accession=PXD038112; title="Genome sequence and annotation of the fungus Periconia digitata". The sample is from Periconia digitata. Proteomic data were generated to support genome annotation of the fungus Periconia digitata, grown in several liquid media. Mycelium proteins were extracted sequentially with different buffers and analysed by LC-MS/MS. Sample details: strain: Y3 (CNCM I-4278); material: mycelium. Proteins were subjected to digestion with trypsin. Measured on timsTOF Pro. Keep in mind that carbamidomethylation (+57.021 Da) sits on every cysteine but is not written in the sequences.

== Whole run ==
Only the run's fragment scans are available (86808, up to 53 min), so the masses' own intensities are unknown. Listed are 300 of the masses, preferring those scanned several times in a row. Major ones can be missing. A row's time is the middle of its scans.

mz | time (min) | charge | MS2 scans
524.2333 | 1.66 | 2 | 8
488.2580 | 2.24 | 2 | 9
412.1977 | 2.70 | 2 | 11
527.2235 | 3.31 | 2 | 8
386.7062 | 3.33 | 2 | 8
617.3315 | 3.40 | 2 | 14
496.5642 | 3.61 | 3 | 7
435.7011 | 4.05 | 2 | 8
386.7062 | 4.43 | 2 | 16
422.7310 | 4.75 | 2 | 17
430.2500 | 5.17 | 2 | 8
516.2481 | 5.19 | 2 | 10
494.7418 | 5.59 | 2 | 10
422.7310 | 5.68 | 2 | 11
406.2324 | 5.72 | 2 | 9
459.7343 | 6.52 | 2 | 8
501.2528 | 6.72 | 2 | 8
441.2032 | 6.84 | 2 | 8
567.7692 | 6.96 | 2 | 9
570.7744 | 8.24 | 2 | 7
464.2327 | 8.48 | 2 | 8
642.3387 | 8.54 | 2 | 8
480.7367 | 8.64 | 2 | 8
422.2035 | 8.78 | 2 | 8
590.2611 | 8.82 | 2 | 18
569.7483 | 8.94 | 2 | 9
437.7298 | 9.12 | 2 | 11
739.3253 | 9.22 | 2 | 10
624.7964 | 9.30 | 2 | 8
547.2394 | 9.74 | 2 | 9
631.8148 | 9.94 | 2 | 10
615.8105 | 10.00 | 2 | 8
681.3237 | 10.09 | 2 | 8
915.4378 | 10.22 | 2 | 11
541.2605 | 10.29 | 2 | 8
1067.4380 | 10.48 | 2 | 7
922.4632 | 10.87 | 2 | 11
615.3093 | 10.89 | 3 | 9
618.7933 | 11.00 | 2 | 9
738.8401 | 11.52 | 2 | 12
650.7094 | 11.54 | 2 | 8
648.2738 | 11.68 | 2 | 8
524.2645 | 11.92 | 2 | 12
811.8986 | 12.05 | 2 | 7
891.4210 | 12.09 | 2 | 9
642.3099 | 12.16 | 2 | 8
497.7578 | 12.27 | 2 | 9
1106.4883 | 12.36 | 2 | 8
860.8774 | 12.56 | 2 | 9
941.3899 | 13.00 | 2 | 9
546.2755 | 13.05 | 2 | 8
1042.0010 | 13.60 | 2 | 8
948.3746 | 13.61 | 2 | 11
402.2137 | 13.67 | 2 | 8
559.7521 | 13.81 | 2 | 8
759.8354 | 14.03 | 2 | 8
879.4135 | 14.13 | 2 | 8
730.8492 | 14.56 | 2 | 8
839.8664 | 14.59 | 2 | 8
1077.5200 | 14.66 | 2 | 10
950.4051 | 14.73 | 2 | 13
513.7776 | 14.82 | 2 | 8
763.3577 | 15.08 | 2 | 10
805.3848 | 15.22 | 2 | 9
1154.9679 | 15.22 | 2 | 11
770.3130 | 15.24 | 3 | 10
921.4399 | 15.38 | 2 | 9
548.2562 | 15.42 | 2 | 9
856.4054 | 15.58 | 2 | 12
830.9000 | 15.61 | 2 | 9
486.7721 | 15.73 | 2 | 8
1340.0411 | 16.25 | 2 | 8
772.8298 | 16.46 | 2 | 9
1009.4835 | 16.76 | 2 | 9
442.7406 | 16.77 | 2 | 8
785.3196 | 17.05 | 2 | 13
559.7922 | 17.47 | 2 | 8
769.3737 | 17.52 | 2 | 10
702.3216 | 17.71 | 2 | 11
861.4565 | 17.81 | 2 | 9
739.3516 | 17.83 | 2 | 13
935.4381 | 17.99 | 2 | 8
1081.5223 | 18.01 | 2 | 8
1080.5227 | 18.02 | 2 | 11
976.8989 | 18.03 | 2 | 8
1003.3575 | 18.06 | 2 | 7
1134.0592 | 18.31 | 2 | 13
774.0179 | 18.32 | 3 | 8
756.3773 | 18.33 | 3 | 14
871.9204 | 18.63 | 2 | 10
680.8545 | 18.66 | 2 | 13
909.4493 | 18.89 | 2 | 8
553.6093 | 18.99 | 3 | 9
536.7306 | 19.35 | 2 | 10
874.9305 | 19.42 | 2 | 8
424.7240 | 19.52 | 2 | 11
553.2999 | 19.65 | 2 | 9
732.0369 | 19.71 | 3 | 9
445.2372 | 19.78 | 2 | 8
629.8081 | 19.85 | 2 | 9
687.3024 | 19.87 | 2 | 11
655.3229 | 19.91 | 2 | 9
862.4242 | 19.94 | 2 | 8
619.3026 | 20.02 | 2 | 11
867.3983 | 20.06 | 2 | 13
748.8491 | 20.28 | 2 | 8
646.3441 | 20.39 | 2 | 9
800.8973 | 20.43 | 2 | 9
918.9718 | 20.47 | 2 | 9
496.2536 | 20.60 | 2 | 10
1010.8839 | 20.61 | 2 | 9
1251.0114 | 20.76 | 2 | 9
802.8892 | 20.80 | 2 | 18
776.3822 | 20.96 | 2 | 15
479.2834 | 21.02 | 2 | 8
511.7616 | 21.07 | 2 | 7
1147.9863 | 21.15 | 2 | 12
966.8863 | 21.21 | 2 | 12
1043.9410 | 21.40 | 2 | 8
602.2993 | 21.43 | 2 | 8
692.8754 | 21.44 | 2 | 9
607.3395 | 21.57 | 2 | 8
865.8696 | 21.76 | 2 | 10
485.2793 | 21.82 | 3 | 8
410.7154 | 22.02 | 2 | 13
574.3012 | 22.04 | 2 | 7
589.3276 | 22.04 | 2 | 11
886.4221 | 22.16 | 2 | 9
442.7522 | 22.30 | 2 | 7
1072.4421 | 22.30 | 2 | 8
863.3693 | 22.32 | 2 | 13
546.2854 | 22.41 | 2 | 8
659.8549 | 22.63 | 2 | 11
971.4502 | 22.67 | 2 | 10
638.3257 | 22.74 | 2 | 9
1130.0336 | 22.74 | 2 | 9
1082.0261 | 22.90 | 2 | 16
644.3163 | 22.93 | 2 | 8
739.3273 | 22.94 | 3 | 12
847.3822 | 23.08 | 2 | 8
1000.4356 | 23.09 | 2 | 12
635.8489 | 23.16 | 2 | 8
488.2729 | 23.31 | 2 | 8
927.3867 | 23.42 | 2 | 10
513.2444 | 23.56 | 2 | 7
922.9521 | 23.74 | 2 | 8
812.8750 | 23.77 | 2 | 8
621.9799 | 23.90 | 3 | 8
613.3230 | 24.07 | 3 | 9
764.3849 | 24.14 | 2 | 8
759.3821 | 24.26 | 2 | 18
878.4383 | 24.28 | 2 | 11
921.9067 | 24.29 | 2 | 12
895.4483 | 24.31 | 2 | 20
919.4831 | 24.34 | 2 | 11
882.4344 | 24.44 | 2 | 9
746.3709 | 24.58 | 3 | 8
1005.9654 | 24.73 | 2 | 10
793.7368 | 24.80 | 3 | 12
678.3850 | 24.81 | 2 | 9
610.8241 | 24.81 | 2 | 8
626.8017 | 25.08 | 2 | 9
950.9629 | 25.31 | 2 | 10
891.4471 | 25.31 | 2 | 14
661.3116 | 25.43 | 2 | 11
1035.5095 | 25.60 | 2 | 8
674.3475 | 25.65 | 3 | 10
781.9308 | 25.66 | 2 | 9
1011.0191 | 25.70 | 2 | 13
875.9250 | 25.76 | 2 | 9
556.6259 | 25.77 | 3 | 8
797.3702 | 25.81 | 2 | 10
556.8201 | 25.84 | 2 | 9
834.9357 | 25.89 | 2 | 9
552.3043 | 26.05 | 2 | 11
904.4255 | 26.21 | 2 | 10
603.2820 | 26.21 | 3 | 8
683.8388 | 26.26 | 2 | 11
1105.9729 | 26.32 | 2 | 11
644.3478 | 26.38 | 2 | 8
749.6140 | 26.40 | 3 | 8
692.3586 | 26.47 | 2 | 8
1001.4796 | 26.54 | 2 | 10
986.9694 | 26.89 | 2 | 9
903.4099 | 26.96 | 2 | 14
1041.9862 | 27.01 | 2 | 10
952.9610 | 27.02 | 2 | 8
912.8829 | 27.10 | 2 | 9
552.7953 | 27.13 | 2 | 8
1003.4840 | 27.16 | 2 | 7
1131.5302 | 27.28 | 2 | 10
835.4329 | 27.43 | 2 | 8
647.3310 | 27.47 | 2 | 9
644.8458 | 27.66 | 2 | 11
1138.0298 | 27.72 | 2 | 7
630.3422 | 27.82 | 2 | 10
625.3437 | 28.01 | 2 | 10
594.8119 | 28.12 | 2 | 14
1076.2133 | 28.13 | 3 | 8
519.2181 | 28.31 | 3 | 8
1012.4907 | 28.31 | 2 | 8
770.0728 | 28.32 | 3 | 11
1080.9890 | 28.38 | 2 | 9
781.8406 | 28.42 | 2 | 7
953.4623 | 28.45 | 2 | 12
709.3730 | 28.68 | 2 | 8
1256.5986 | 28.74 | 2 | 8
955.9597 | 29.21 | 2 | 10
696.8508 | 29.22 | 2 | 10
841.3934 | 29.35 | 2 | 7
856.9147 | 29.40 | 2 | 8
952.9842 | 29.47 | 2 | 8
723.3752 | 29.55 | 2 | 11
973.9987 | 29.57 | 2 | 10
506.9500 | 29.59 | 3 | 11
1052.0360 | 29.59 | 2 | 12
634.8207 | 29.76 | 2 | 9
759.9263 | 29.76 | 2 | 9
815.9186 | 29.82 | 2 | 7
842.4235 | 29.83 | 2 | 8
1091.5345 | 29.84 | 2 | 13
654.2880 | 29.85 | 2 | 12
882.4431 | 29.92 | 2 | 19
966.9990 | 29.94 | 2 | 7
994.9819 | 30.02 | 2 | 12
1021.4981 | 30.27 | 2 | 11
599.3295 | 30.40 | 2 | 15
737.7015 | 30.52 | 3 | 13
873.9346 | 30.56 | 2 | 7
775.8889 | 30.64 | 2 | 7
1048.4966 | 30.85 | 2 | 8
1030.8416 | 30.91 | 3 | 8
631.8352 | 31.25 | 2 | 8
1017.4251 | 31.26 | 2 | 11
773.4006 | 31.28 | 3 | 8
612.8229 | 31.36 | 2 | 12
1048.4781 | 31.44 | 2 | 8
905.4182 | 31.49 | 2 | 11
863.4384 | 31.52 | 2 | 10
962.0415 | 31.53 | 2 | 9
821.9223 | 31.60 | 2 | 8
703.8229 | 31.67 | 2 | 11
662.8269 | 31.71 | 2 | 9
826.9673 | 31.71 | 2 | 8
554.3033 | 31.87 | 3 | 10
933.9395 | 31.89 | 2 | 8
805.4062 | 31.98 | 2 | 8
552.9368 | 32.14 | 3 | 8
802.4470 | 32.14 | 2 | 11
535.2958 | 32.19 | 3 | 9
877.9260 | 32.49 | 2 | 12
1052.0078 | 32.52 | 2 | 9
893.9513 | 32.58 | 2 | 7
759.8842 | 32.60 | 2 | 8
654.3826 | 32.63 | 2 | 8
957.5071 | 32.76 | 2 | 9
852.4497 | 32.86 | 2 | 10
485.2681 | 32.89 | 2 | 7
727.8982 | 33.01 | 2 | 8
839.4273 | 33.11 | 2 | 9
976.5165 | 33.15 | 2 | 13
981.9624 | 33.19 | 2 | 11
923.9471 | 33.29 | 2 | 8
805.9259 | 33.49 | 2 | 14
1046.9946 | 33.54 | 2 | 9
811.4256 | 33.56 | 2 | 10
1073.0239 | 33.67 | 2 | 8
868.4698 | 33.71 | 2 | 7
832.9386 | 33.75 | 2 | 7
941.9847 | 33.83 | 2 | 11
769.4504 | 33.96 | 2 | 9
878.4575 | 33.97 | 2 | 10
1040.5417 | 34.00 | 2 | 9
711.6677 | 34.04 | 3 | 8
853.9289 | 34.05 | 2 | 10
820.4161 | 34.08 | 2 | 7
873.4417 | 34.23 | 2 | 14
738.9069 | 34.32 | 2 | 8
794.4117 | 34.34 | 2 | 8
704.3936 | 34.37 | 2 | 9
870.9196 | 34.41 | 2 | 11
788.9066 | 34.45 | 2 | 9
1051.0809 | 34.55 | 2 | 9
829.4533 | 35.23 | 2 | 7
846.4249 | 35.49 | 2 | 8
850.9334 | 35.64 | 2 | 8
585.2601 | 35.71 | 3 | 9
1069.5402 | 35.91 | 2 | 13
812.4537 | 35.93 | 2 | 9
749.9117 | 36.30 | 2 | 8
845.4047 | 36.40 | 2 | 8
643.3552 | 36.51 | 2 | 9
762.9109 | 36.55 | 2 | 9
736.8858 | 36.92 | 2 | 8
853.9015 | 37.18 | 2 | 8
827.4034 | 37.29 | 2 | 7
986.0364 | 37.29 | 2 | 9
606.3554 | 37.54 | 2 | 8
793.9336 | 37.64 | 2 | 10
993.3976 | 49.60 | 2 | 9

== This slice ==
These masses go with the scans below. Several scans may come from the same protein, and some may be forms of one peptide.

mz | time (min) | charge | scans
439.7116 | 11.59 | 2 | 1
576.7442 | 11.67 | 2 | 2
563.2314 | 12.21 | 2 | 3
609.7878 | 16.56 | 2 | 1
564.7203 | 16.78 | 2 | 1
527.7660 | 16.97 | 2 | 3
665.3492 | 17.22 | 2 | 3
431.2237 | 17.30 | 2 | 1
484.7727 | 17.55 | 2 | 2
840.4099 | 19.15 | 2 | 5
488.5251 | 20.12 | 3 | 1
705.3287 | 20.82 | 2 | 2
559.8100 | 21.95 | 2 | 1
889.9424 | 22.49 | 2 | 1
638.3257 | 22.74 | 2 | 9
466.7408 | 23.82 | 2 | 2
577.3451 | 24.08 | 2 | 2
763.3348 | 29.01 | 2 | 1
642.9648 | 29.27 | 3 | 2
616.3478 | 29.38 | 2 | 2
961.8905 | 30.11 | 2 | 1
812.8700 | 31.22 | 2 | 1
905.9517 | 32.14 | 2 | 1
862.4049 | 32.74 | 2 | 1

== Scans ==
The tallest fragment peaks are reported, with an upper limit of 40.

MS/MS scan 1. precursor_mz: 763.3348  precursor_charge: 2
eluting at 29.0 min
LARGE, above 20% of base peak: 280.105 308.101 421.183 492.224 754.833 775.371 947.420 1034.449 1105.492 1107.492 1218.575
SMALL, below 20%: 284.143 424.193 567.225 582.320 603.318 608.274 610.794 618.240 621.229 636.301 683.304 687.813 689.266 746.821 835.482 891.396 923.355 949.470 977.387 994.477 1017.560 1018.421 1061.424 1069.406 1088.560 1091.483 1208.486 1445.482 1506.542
Suggested sequence: CFLASGDGDWVNGK (prob. 99%)
Source protein: Uncharacterized protein (PDIGIT_LOCUS11645, A0A9W4UPB7)
Labelled peaks:
b2+: 308.10
b3+: 421.18
b4+: 492.22
y5+: 603.32
precursor-NH3++: 754.83
y7+: 775.37
b9+: 923.36
y9+: 947.42
y10+: 1034.45
y11+: 1105.49
b11+: 1208.49
y12+: 1218.58

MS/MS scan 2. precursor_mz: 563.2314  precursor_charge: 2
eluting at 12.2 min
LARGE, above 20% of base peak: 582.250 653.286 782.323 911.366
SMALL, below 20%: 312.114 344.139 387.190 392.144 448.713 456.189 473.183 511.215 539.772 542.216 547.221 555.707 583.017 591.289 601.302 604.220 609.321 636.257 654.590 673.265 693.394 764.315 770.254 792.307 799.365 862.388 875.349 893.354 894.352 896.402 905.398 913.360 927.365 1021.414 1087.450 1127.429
Suggested sequence: DVEEAEYDR (prob. 99%)
Source protein: Uncharacterized protein (PDIGIT_LOCUS11645, A0A9W4UPB7)
Labelled peaks:
b3+: 344.14
y7++: 456.19
b4+: 473.18
y4+: 582.25
y5-NH3+: 636.26
y5+: 653.29
b6+: 673.27
y6-H2O+: 764.32
y6+: 782.32
y7-H2O+: 893.35
y7-NH3+: 894.35
y7+: 911.37

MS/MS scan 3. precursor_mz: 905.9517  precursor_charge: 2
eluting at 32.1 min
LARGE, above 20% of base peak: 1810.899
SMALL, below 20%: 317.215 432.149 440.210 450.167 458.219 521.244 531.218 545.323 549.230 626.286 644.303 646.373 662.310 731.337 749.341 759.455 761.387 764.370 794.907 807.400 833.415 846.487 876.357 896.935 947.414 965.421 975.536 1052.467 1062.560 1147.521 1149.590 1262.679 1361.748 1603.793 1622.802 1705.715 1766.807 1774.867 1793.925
Suggested sequence: STTCVISSESITDIGLK (prob. 99%)
Source protein: Flavin-containing monooxygenase (PDIGIT_LOCUS96, A0A9W4XNU7)
Labelled peaks:
y3+: 317.22
b4-H2O+: 432.15
b4+: 450.17
b5-H2O+: 531.22
y5+: 545.32
b5+: 549.23
b6-H2O+: 644.30
y6+: 646.37
b6+: 662.31
b7-H2O+: 731.34
b7+: 749.34
y7+: 759.46
y14++: 761.39
y8+: 846.49
precursor-H2O++: 896.94
b9-H2O+: 947.41
b9+: 965.42
y9+: 975.54
b10+: 1052.47
y10+: 1062.56
b11-H2O+: 1147.52
y11+: 1149.59
y12+: 1262.68
y13+: 1361.75
y15+: 1622.80
precursor+: 1810.90

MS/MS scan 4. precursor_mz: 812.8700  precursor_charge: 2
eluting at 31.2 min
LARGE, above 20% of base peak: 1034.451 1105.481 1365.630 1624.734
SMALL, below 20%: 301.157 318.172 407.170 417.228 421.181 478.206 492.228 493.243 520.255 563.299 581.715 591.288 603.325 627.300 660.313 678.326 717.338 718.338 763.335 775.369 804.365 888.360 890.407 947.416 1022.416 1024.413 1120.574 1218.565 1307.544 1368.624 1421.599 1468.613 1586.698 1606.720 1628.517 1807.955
Compared with scan 1, this peptide measures about 99.07 Da heavier. Recurring here: scan 1's y5+, y7+, y9+, y10+, y11+ and y12+. Moved by the same mass: scan 1's b2+ to 407.17 (b3+ here), b3+ to 520.26 (b4+ here), b4+ to 591.29 (b5+ here), b9+ to 1022.42 (b10+ here), b11+ to 1307.54 (b12+ here).
Suggested sequence: VCFLASGDGDWVNGK (prob. 99%)
Source protein: Uncharacterized protein (PDIGIT_LOCUS11645, A0A9W4UPB7)
Labelled peaks:
y3+: 318.17
b3+: 407.17
b4+: 520.26
a5+: 563.30
b5+: 591.29
y5+: 603.33
b6-H2O+: 660.31
b6+: 678.33
b7-H2O+: 717.34
y6+: 718.34
y14++: 763.34
y7+: 775.37
precursor-NH3++: 804.37
y8+: 890.41
y9+: 947.42
b10+: 1022.42
y10+: 1034.45
y11+: 1105.48
y12+: 1218.57
b12+: 1307.54
y13+: 1365.63
b13+: 1421.60
precursor+: 1624.73

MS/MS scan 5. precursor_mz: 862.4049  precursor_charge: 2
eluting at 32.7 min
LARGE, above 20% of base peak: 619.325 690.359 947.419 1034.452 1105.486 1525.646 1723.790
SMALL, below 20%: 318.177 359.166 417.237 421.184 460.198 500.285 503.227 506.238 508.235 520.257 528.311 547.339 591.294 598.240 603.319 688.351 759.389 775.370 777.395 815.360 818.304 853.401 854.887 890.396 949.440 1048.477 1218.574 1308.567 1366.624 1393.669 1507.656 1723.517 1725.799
Compared with scan 4, this peptide measures about 99.07 Da heavier. Shared peaks include that scan's y3+, y5+, y7+, y8+, y9+, y10+, y11+ and y12+. Moved by the same mass: that scan's b3+ to 506.24 (b4+ here), b4+ to 619.33 (b5+ here), b5+ to 690.36 (b6+ here), b6+ to 777.40 (b7+ here).
Suggested sequence: VVCFLASGDGDWVNGK (prob. 99%)
Source protein: Uncharacterized protein (PDIGIT_LOCUS11645, A0A9W4UPB7)
Labelled peaks:
y3+: 318.18
b4+: 506.24
internal VCFL: 520.26
y5+: 603.32
b5+: 619.33
b6+: 690.36
b7-H2O+: 759.39
y7+: 775.37
b7+: 777.40
precursor-H2O++: 853.40
y8+: 890.40
y9+: 947.42
b9+: 949.44
y10+: 1034.45
y11+: 1105.49
y12+: 1218.57
y14-H2O+: 1507.66
y14+: 1525.65

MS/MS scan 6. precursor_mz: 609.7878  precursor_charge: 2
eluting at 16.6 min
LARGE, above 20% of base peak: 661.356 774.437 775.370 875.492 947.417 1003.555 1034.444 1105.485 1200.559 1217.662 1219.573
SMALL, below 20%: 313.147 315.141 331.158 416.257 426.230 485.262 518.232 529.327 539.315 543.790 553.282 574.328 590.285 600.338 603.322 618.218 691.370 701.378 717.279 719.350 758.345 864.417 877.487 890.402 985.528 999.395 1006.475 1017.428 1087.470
Compared with scan 1, the neutral mass is about 307.09 Da lighter. The peaks in common include that scan's y5+, y7+, y9+, y10+ and y11+.
Suggested sequence: LASGDGDWVNGK (prob. 99%)
Source protein: Uncharacterized protein (PDIGIT_LOCUS11645, A0A9W4UPB7)
Labelled peaks:
y5+: 603.32
y7-NH3+: 758.35
y7+: 775.37
y8+: 890.40
y9+: 947.42
y10-NH3+: 1017.43
y10+: 1034.44
y11-H2O+: 1087.47
y11+: 1105.49

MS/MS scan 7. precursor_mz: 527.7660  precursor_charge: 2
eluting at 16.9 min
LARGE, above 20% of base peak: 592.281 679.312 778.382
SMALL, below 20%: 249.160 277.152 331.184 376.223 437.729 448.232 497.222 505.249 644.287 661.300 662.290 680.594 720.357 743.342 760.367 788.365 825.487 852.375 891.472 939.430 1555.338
Suggested sequence: YLVSSGCIR (prob. 90%)
Labelled peaks:
a2+: 249.16
b2+: 277.15
b3+: 376.22
y8-NH3++: 437.73
y3+: 448.23
y4+: 505.25
y5+: 592.28
y6-H2O+: 661.30
y6-NH3+: 662.29
y6+: 679.31
y7-H2O+: 760.37
y7+: 778.38
y8+: 891.47

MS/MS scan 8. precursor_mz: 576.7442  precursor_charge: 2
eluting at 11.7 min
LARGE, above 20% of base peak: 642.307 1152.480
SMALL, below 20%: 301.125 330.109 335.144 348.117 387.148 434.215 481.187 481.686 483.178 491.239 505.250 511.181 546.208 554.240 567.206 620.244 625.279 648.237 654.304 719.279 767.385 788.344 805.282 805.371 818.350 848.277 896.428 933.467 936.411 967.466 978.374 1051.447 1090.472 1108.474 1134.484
Suggested sequence: TDMYHAVCR (prob. 99%)
Source protein: Uncharacterized protein (PDIGIT_LOCUS11645, A0A9W4UPB7)
Labelled peaks:
b3-H2O+: 330.11
y2+: 335.14
b3+: 348.12
y3+: 434.22
y4+: 505.25
b4+: 511.18
a5+: 620.24
y5-NH3+: 625.28
y5+: 642.31
b5+: 648.24
b6+: 719.28
y6-NH3+: 788.34
y6+: 805.37
b7+: 818.35
y7+: 936.41
b8+: 978.37
y8+: 1051.45
precursor+: 1152.48
Likely co-fragmented peptide: ADAELYSEQK (2+), giving b4+ 387.15, y4+ 491.24, y5+ 654.30, y6+ 767.39, y7+ 896.43, y8+ 967.47

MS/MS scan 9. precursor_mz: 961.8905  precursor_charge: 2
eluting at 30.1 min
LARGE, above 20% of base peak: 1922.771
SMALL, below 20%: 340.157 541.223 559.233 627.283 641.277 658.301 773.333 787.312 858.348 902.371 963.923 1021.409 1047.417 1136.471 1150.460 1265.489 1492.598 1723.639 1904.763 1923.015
Suggested sequence: LSDDQVDEYACTWSPH (prob. 99%)
Source protein: Uncharacterized protein (PDIGIT_LOCUS11645, A0A9W4UPB7)
Labelled peaks:
y3+: 340.16
b5-H2O+: 541.22
b5+: 559.23
y5+: 627.28
b6-NH3+: 641.28
b6+: 658.30
b7+: 773.33
y6+: 787.31
y7+: 858.35
b8+: 902.37
y8+: 1021.41
b9-H2O+: 1047.42
b10+: 1136.47
y9+: 1150.46
y10+: 1265.49
y12+: 1492.60
precursor+: 1922.77

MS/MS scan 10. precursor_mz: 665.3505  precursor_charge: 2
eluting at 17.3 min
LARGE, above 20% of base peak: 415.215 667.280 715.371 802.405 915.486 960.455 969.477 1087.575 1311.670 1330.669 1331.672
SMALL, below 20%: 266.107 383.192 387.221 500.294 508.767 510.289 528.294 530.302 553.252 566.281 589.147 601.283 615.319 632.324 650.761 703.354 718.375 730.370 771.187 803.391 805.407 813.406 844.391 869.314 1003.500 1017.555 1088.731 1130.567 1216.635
Suggested sequence: IEATLSPAPTSSR (prob. 99%)
Source protein: Uncharacterized protein (PDIGIT_LOCUS8271, A0A9W4UI91)
Labelled peaks:
a4+: 387.22
b4+: 415.22
y10++: 508.77
b5-H2O+: 510.29
b5+: 528.29
y6-NH3+: 601.28
y7+: 715.37
y8+: 802.41
y9+: 915.49
y11+: 1087.58
y12+: 1216.64

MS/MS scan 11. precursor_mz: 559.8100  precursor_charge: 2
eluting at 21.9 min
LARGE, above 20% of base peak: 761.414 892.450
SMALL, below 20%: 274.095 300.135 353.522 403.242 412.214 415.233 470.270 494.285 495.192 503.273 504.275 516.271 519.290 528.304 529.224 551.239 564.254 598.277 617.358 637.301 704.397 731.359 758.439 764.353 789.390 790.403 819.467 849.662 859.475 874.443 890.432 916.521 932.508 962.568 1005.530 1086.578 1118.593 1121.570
Suggested sequence: ILMGSITGQAK (prob. 99%)
Source protein: Uncharacterized protein (PDIGIT_LOCUS11645, A0A9W4UPB7)
Labelled peaks:
b4+: 415.23
y10++: 503.27
y5+: 504.28
y6+: 617.36
y7+: 704.40
y8+: 761.41
y9-H2O+: 874.44
y9+: 892.45
y10+: 1005.53

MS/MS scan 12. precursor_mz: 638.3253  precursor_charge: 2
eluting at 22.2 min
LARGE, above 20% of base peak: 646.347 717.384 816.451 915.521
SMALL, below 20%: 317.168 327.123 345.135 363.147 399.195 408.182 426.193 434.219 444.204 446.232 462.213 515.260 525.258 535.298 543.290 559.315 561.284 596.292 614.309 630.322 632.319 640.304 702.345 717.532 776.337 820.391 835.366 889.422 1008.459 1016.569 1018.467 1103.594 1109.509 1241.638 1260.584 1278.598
Suggested sequence: no reliable match

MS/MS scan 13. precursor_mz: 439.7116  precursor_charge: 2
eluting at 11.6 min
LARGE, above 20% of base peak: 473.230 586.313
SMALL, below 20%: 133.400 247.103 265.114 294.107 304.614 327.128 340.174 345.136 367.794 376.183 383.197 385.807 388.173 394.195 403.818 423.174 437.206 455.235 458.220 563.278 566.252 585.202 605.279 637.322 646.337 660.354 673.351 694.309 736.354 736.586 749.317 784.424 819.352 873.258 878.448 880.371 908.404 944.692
Suggested sequence: EYIPGGDK (prob. 30%)
Source protein: Uncharacterized protein (PDIGIT_LOCUS11645, A0A9W4UPB7), if the peptide is right
Labelled peaks:
a2+: 265.11
internal PGGD: 327.13
y4+: 376.18
y5+: 473.23
y6+: 586.31

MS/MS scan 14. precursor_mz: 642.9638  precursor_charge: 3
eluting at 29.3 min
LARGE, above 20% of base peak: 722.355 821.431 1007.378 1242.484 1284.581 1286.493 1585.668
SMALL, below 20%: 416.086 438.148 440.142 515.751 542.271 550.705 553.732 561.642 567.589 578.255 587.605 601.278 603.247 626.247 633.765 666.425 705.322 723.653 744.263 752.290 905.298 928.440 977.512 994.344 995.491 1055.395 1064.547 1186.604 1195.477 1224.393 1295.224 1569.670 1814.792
Suggested sequence: LDICCSNSGVVSFGHFK (prob. 90%)
Source protein: Uncharacterized protein (PDIGIT_LOCUS11645, A0A9W4UPB7)
Labelled peaks:
y6-NH3+: 705.32
y6+: 722.36
y7+: 821.43
y9+: 977.51
b9+: 1007.38
y10+: 1064.55
y14+: 1585.67

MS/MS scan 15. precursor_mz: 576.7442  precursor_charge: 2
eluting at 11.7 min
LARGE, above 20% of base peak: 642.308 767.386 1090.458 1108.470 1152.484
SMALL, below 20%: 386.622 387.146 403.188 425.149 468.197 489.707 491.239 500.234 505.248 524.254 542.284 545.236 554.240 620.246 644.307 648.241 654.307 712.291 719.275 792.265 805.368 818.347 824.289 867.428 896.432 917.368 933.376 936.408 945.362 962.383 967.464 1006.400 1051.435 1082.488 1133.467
The same precursor as scan 8 and at about the same time. Shared peaks include scan 8's b5+, b6+, b7+, y4+, y5+, y6+, y7+ and y8+.
Suggested sequence: TDMYHAVCR (prob. 99%)
Source protein: Uncharacterized protein (PDIGIT_LOCUS11645, A0A9W4UPB7)
Labelled peaks:
y6++: 403.19
internal HAVC: 468.20
y4+: 505.25
a5+: 620.25
y5+: 642.31
b5+: 648.24
b6+: 719.28
y6+: 805.37
b7+: 818.35
y7+: 936.41
y8+: 1051.44
precursor+: 1152.48
Likely co-fragmented peptide: ADAELYSEQK (2+), giving b4+ 387.15, y4+ 491.24, b5+ 500.23, y5+ 654.31, y6+ 767.39, y7+ 896.43, y8+ 967.46, y9+ 1082.49

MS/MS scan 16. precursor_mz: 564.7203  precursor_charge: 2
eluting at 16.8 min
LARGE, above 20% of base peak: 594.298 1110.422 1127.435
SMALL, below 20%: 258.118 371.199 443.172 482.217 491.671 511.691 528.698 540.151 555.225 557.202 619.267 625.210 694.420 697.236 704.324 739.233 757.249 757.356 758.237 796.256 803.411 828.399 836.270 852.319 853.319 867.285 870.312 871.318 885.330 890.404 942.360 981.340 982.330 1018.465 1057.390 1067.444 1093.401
Suggested sequence: unknown

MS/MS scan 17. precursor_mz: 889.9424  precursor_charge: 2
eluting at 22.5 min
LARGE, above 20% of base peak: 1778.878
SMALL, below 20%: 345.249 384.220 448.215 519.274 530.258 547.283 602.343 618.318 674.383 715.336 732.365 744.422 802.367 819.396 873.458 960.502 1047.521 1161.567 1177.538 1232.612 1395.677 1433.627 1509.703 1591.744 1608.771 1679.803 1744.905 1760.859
Suggested sequence: VAVNYANSSEAAEQVVK (prob. 99%)
Source protein: Uncharacterized protein (PDIGIT_LOCUS11645, A0A9W4UPB7)
Labelled peaks:
y3+: 345.25
b4+: 384.22
internal AVNY: 448.22
b5-NH3+: 530.26
b5+: 547.28
y5+: 602.34
b6+: 618.32
b7-NH3+: 715.34
b7+: 732.37
y7+: 744.42
b8-NH3+: 802.37
b8+: 819.40
y8+: 873.46
y9+: 960.50
y10+: 1047.52
y11+: 1161.57
b12+: 1177.54
y12+: 1232.61
y13+: 1395.68
y14+: 1509.70
y15-NH3+: 1591.74
y15+: 1608.77
y16+: 1679.80
precursor+: 1778.88

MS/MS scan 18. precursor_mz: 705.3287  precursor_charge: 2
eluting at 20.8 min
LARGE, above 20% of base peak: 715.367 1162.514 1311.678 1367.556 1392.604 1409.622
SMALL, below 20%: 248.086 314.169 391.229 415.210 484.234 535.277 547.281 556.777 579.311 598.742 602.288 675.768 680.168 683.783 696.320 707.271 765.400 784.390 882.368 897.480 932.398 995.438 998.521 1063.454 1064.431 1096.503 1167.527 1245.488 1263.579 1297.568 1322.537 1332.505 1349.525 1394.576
Relative to scan 10, this peptide measures about 79.96 Da heavier. Recurring here: scan 10's b4+ and y7+. Moved by the same mass: that scan's y8+ to 882.37, y9+ to 995.44, y11+ to 1167.53.
Suggested sequence: IEATLS(+79.97)PAPTSSR (prob. 99%)
Source protein: Uncharacterized protein (PDIGIT_LOCUS8271, A0A9W4UI91)
Labelled peaks:
b3+: 314.17
b4+: 415.21
y11-H3PO4++: 535.28
y5+: 547.28
precursor-H2O++: 696.32
y7+: 715.37
b8-H3PO4+: 765.40
y8-H3PO4+: 784.39
y8+: 882.37
y9-H3PO4+: 897.48
y9+: 995.44
y10-H3PO4+: 998.52
y10+: 1096.50
y11+: 1167.53

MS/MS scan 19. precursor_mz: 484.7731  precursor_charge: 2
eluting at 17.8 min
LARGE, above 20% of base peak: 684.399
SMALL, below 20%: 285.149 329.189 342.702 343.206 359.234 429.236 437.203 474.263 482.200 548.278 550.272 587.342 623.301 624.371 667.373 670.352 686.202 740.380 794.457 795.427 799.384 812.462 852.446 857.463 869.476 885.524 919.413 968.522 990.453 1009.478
Suggested sequence: VGQPIDIAR (prob. 99%)
Source protein: Uncharacterized protein (PDIGIT_LOCUS11645, A0A9W4UPB7)
Labelled peaks:
b3+: 285.15
y6++: 342.70
y3+: 359.23
y4+: 474.26
y5+: 587.34
y6-NH3+: 667.37
y6+: 684.40
y7-NH3+: 795.43
y7+: 812.46
y8-NH3+: 852.45
y8+: 869.48

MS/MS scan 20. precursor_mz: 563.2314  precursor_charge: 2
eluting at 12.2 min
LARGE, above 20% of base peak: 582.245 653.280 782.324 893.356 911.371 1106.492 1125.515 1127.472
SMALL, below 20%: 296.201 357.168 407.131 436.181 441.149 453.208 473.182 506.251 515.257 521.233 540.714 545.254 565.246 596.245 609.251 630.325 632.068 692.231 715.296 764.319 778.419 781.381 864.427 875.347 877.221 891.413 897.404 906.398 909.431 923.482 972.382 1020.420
The same precursor as scan 2 and at about the same time. The peaks in common include scan 2's b4+, y4+, y5+, y6+ and y7+.
Suggested sequence: DVEEAEYDR (prob. 99%)
Source protein: Uncharacterized protein (PDIGIT_LOCUS11645, A0A9W4UPB7)
Labelled peaks:
y3-NH3+: 436.18
y3+: 453.21
b4+: 473.18
y4+: 582.25
y5+: 653.28
y6-H2O+: 764.32
y6+: 782.32
y7-H2O+: 893.36
y7+: 911.37

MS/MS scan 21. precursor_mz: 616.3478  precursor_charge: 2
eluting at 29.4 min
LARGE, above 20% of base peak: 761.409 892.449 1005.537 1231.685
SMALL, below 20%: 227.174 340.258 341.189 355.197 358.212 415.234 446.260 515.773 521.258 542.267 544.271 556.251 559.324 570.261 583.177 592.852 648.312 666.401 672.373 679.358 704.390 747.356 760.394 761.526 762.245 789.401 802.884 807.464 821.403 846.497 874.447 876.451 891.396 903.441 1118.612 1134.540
Relative to scan 11, this peptide measures about 113.08 Da heavier. The peaks in common include scan 11's y7+, y8+, y9+ and y10+.
Suggested sequence: IILMGSITGQAK (prob. 90%)
Source protein: Uncharacterized protein (PDIGIT_LOCUS11645, A0A9W4UPB7)
Labelled peaks:
b2+: 227.17
b3+: 340.26
internal ILM: 358.21
internal ILMG: 415.23
y7+: 704.39
y8+: 761.41
y9-H2O+: 874.45
y9+: 892.45
y10+: 1005.54
y11+: 1118.61

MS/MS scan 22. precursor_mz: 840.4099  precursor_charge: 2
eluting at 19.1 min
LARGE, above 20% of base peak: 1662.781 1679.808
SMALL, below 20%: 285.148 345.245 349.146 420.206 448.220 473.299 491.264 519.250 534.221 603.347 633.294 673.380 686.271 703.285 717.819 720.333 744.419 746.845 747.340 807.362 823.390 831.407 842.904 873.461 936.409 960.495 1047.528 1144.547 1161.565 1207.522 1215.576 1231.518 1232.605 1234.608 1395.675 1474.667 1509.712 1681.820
Relative to scan 17, the neutral mass is about 99.07 Da lighter. The peaks in common include that scan's y7+, y8+, y9+, y10+, y11+, y12+, y13+ and y14+. Shifted by that mass: scan 17's b5+ to 448.22 (b4+ here), b6+ to 519.25 (b5+ here), b7+ to 633.29 (b6+ here), b8+ to 720.33 (b7+ here).
Suggested sequence: AVNYANSSEAAEQVVK (prob. 99%)
Source protein: Uncharacterized protein (PDIGIT_LOCUS11645, A0A9W4UPB7)
Labelled peaks:
y3+: 345.25
internal NYA: 349.15
b4+: 448.22
y4+: 473.30
b5+: 519.25
b6+: 633.29
y6+: 673.38
b7+: 720.33
y7+: 744.42
y14-NH3++: 746.85
y14-NH3++ M+1: 747.34
b8+: 807.36
precursor-H2O++: 831.41
y8+: 873.46
b9+: 936.41
y9+: 960.50
y10+: 1047.53
y11-NH3+: 1144.55
y11+: 1161.57
b12+: 1207.52
y12-NH3+: 1215.58
y12+: 1232.61
y13+: 1395.68
y14+: 1509.71
precursor+: 1679.81

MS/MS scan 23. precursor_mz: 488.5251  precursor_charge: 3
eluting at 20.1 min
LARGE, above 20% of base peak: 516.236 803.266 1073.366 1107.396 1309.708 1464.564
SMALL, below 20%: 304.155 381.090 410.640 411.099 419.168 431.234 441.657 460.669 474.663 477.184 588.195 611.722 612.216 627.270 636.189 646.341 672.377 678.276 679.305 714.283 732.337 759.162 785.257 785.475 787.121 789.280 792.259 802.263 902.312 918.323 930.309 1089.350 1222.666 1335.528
Suggested sequence: no reliable match

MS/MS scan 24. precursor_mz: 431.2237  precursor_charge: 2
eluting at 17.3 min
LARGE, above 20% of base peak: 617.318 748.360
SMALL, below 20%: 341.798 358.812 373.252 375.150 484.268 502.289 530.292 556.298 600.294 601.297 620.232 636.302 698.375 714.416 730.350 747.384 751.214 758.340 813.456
Suggested sequence: LMDEVVR (prob. 85%)
Source protein: Uncharacterized protein (PDIGIT_LOCUS11645, A0A9W4UPB7)
Labelled peaks:
y3+: 373.25
y4+: 502.29
y5-NH3+: 600.29
y5+: 617.32
y6-H2O+: 730.35
y6+: 748.36

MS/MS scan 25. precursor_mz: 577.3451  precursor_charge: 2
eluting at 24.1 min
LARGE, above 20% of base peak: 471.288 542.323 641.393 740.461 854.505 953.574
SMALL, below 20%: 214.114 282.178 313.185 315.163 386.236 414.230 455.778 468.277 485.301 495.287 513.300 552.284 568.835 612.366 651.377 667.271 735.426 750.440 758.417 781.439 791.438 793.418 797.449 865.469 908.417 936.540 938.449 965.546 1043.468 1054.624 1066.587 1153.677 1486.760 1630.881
Suggested sequence: VTVNVVAPGGIK (prob. 99%)
Source protein: Uncharacterized protein (PDIGIT_LOCUS11645, A0A9W4UPB7)
Labelled peaks:
b3-H2O+: 282.18
internal VNV: 313.19
internal TVN: 315.16
a4+: 386.24
b4+: 414.23
y5+: 471.29
a5+: 485.30
b5-H2O+: 495.29
b5+: 513.30
y6+: 542.32
precursor-NH3++: 568.84
b6+: 612.37
y7+: 641.39
y8+: 740.46
y9+: 854.51
y10-NH3+: 936.54
y10+: 953.57
y11+: 1054.62

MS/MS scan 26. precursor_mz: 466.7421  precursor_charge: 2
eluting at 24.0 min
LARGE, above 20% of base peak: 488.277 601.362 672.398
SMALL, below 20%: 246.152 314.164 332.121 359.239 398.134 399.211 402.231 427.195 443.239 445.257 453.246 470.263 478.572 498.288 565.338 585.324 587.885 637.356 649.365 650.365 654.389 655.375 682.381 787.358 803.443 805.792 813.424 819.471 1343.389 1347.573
Suggested sequence: EMALELAR (prob. 99%)
Source protein: Uncharacterized protein (PDIGIT_LOCUS11645, A0A9W4UPB7)
Labelled peaks:
y2+: 246.15
b3+: 332.12
y3+: 359.24
y7++: 402.23
b4-H2O+: 427.20
y4-H2O+: 470.26
y4+: 488.28
y5+: 601.36
y6-H2O+: 654.39
y6-NH3+: 655.38
y6+: 672.40
y7+: 803.44

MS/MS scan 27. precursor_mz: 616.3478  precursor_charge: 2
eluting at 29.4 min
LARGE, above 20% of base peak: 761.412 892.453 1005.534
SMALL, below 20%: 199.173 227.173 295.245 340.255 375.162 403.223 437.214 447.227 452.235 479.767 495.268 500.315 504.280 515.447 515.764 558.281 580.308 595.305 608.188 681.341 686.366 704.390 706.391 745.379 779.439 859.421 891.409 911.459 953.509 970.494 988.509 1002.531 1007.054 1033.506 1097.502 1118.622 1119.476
Same precursor as scan 21 and at about the same time. Shared peaks include scan 21's b2+, b3+, y7+, y8+, y9+, y10+ and y11+.
Suggested sequence: IILMGSITGQAK (prob. 99%)
Source protein: Uncharacterized protein (PDIGIT_LOCUS11645, A0A9W4UPB7)
Labelled peaks:
b2+: 227.17
b3+: 340.26
y4+: 403.22
y5+: 504.28
y7-H2O+: 686.37
y7+: 704.39
y8+: 761.41
y9+: 892.45
y10-NH3+: 988.51
y10+: 1005.53
y11+: 1118.62

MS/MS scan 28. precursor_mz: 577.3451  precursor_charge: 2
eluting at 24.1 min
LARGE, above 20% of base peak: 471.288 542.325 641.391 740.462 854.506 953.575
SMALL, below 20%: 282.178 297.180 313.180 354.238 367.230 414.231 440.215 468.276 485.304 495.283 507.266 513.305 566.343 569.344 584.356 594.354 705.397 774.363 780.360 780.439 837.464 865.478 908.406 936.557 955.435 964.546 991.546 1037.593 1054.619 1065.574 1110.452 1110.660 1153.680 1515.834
Same precursor as scan 25 and at about the same time. Recurring here: scan 25's b5+, y5+, y6+, y7+, y8+, y9+, y10+ and y11+.
Suggested sequence: VTVNVVAPGGIK (prob. 99%)
Source protein: Uncharacterized protein (PDIGIT_LOCUS11645, A0A9W4UPB7)
Labelled peaks:
b3-H2O+: 282.18
internal VVAP: 367.23
b4+: 414.23
y5+: 471.29
a5+: 485.30
b5-H2O+: 495.28
b5+: 513.31
y6+: 542.33
b6-H2O+: 594.35
y7+: 641.39
y8+: 740.46
b9+: 837.46
y9+: 854.51
y10-NH3+: 936.56
y10+: 953.58
y11-NH3+: 1037.59
y11+: 1054.62
precursor+: 1153.68

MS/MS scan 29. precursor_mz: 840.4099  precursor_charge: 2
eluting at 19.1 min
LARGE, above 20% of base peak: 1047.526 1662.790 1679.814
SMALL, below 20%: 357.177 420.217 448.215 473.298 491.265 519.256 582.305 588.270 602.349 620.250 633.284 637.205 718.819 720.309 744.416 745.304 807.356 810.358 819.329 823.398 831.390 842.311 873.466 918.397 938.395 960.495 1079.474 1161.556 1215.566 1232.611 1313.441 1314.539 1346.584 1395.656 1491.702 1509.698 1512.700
The same precursor as scan 22 and at about the same time. The peaks in common include that scan's y7+, y8+, y9+, y10+, y11+, y12+, y13+ and y14+.
Suggested sequence: AVNYANSSEAAEQVVK (prob. 99%)
Source protein: Uncharacterized protein (PDIGIT_LOCUS11645, A0A9W4UPB7)
Labelled peaks:
internal EQV: 357.18
b4+: 448.22
y4+: 473.30
b5+: 519.26
y5+: 602.35
b6+: 633.28
y7+: 744.42
b8+: 807.36
precursor-H2O++: 831.39
y8+: 873.47
b9-H2O+: 918.40
y9+: 960.50
y10+: 1047.53
y11+: 1161.56
y12-NH3+: 1215.57
y12+: 1232.61
y13+: 1395.66
y14-H2O+: 1491.70
y14+: 1509.70
precursor+: 1679.81

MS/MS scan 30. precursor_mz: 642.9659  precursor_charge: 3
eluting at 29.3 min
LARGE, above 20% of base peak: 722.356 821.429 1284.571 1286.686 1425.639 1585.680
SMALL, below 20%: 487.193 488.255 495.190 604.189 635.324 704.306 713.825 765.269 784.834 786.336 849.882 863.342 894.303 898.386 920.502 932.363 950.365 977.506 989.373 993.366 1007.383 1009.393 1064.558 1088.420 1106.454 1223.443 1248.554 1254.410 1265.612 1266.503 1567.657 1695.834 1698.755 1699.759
Same precursor as scan 14 and at about the same time. Shared peaks include that scan's b9+, y6+, y7+, y9+, y10+ and y14+.
Suggested sequence: LDICCSNSGVVSFGHFK (prob. 99%)
Source protein: Uncharacterized protein (PDIGIT_LOCUS11645, A0A9W4UPB7)
Labelled peaks:
y4+: 488.26
y5+: 635.32
y6+: 722.36
y14-NH3++: 784.83
y7+: 821.43
y15++: 849.88
b7+: 863.34
y16-H2O++: 898.39
y8+: 920.50
b8-H2O+: 932.36
b8+: 950.37
y9+: 977.51
b9-H2O+: 989.37
b9+: 1007.38
y10+: 1064.56
b10-H2O+: 1088.42
b10+: 1106.45
y12+: 1265.61
y13+: 1425.64
y14-H2O+: 1567.66
y14+: 1585.68
y15+: 1698.76
y15+ M+1: 1699.76

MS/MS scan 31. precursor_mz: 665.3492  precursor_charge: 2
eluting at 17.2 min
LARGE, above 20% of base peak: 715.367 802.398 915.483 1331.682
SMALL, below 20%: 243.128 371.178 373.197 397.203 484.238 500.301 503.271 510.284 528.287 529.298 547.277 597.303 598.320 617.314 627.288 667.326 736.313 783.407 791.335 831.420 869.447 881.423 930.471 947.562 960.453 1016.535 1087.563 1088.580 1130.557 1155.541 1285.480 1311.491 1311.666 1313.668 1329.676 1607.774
The same precursor as scan 10 and at about the same time. Shared peaks include scan 10's y7+, y8+, y9+ and y11+.
Suggested sequence: IEATLSPAPTSSR (prob. 99%)
Source protein: Uncharacterized protein (PDIGIT_LOCUS8271, A0A9W4UI91)
Labelled peaks:
b2+: 243.13
b4-H2O+: 397.20
b5-H2O+: 510.28
y5+: 547.28
y7+: 715.37
y8+: 802.40
y9+: 915.48
y10+: 1016.54
y11+: 1087.56

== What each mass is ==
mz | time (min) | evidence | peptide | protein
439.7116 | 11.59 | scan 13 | EYIPGGDK (only a guess) | Uncharacterized protein (A0A9W4UPB7), if the peptide is right
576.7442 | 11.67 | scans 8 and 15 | TDMYHAVCR | Uncharacterized protein (A0A9W4UPB7)
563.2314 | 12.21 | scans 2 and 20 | DVEEAEYDR | Uncharacterized protein (A0A9W4UPB7)
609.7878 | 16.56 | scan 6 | LASGDGDWVNGK | Uncharacterized protein (A0A9W4UPB7)
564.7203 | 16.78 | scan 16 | unknown | -
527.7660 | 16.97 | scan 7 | YLVSSGCIR | -
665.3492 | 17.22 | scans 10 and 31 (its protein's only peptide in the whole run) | IEATLSPAPTSSR | Uncharacterized protein (A0A9W4UI91) (rests on one peptide)
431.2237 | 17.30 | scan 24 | LMDEVVR | Uncharacterized protein (A0A9W4UPB7)
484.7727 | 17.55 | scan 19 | VGQPIDIAR | Uncharacterized protein (A0A9W4UPB7)
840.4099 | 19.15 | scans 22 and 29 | AVNYANSSEAAEQVVK | Uncharacterized protein (A0A9W4UPB7)
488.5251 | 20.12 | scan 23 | unknown | -
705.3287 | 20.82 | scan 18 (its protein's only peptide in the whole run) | IEATLS(+79.97)PAPTSSR | Uncharacterized protein (A0A9W4UI91) (rests on one peptide)
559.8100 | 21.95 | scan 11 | ILMGSITGQAK | Uncharacterized protein (A0A9W4UPB7)
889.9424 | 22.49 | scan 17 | VAVNYANSSEAAEQVVK | Uncharacterized protein (A0A9W4UPB7)
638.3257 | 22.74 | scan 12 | unknown | -
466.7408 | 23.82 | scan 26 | EMALELAR | Uncharacterized protein (A0A9W4UPB7)
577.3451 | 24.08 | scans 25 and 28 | VTVNVVAPGGIK | Uncharacterized protein (A0A9W4UPB7)
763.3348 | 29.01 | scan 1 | CFLASGDGDWVNGK | Uncharacterized protein (A0A9W4UPB7)
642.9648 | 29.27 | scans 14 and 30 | LDICCSNSGVVSFGHFK | Uncharacterized protein (A0A9W4UPB7)
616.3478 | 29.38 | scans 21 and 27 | IILMGSITGQAK | Uncharacterized protein (A0A9W4UPB7)
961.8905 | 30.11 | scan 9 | LSDDQVDEYACTWSPH | Uncharacterized protein (A0A9W4UPB7)
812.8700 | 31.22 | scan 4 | VCFLASGDGDWVNGK | Uncharacterized protein (A0A9W4UPB7)
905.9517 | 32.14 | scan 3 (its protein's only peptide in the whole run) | STTCVISSESITDIGLK | Flavin-containing monooxygenase (A0A9W4XNU7) (rests on one peptide)
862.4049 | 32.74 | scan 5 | VVCFLASGDGDWVNGK | Uncharacterized protein (A0A9W4UPB7)

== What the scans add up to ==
- Scans 1, 2, 4, 5, 6, 8, 9, 11, 14, 15, 17, 19, 20, 21, 22, 24, 25, 26, 27, 28, 29 and 30: 16 peptides of Uncharacterized protein (PDIGIT_LOCUS11645, A0A9W4UPB7). These scans cover residues 28-35, 40-56, 83-89, 94-119, 145-156, 187-207, 216-231 and 234-258 of its 268 residues. Scan 13 may belong here too.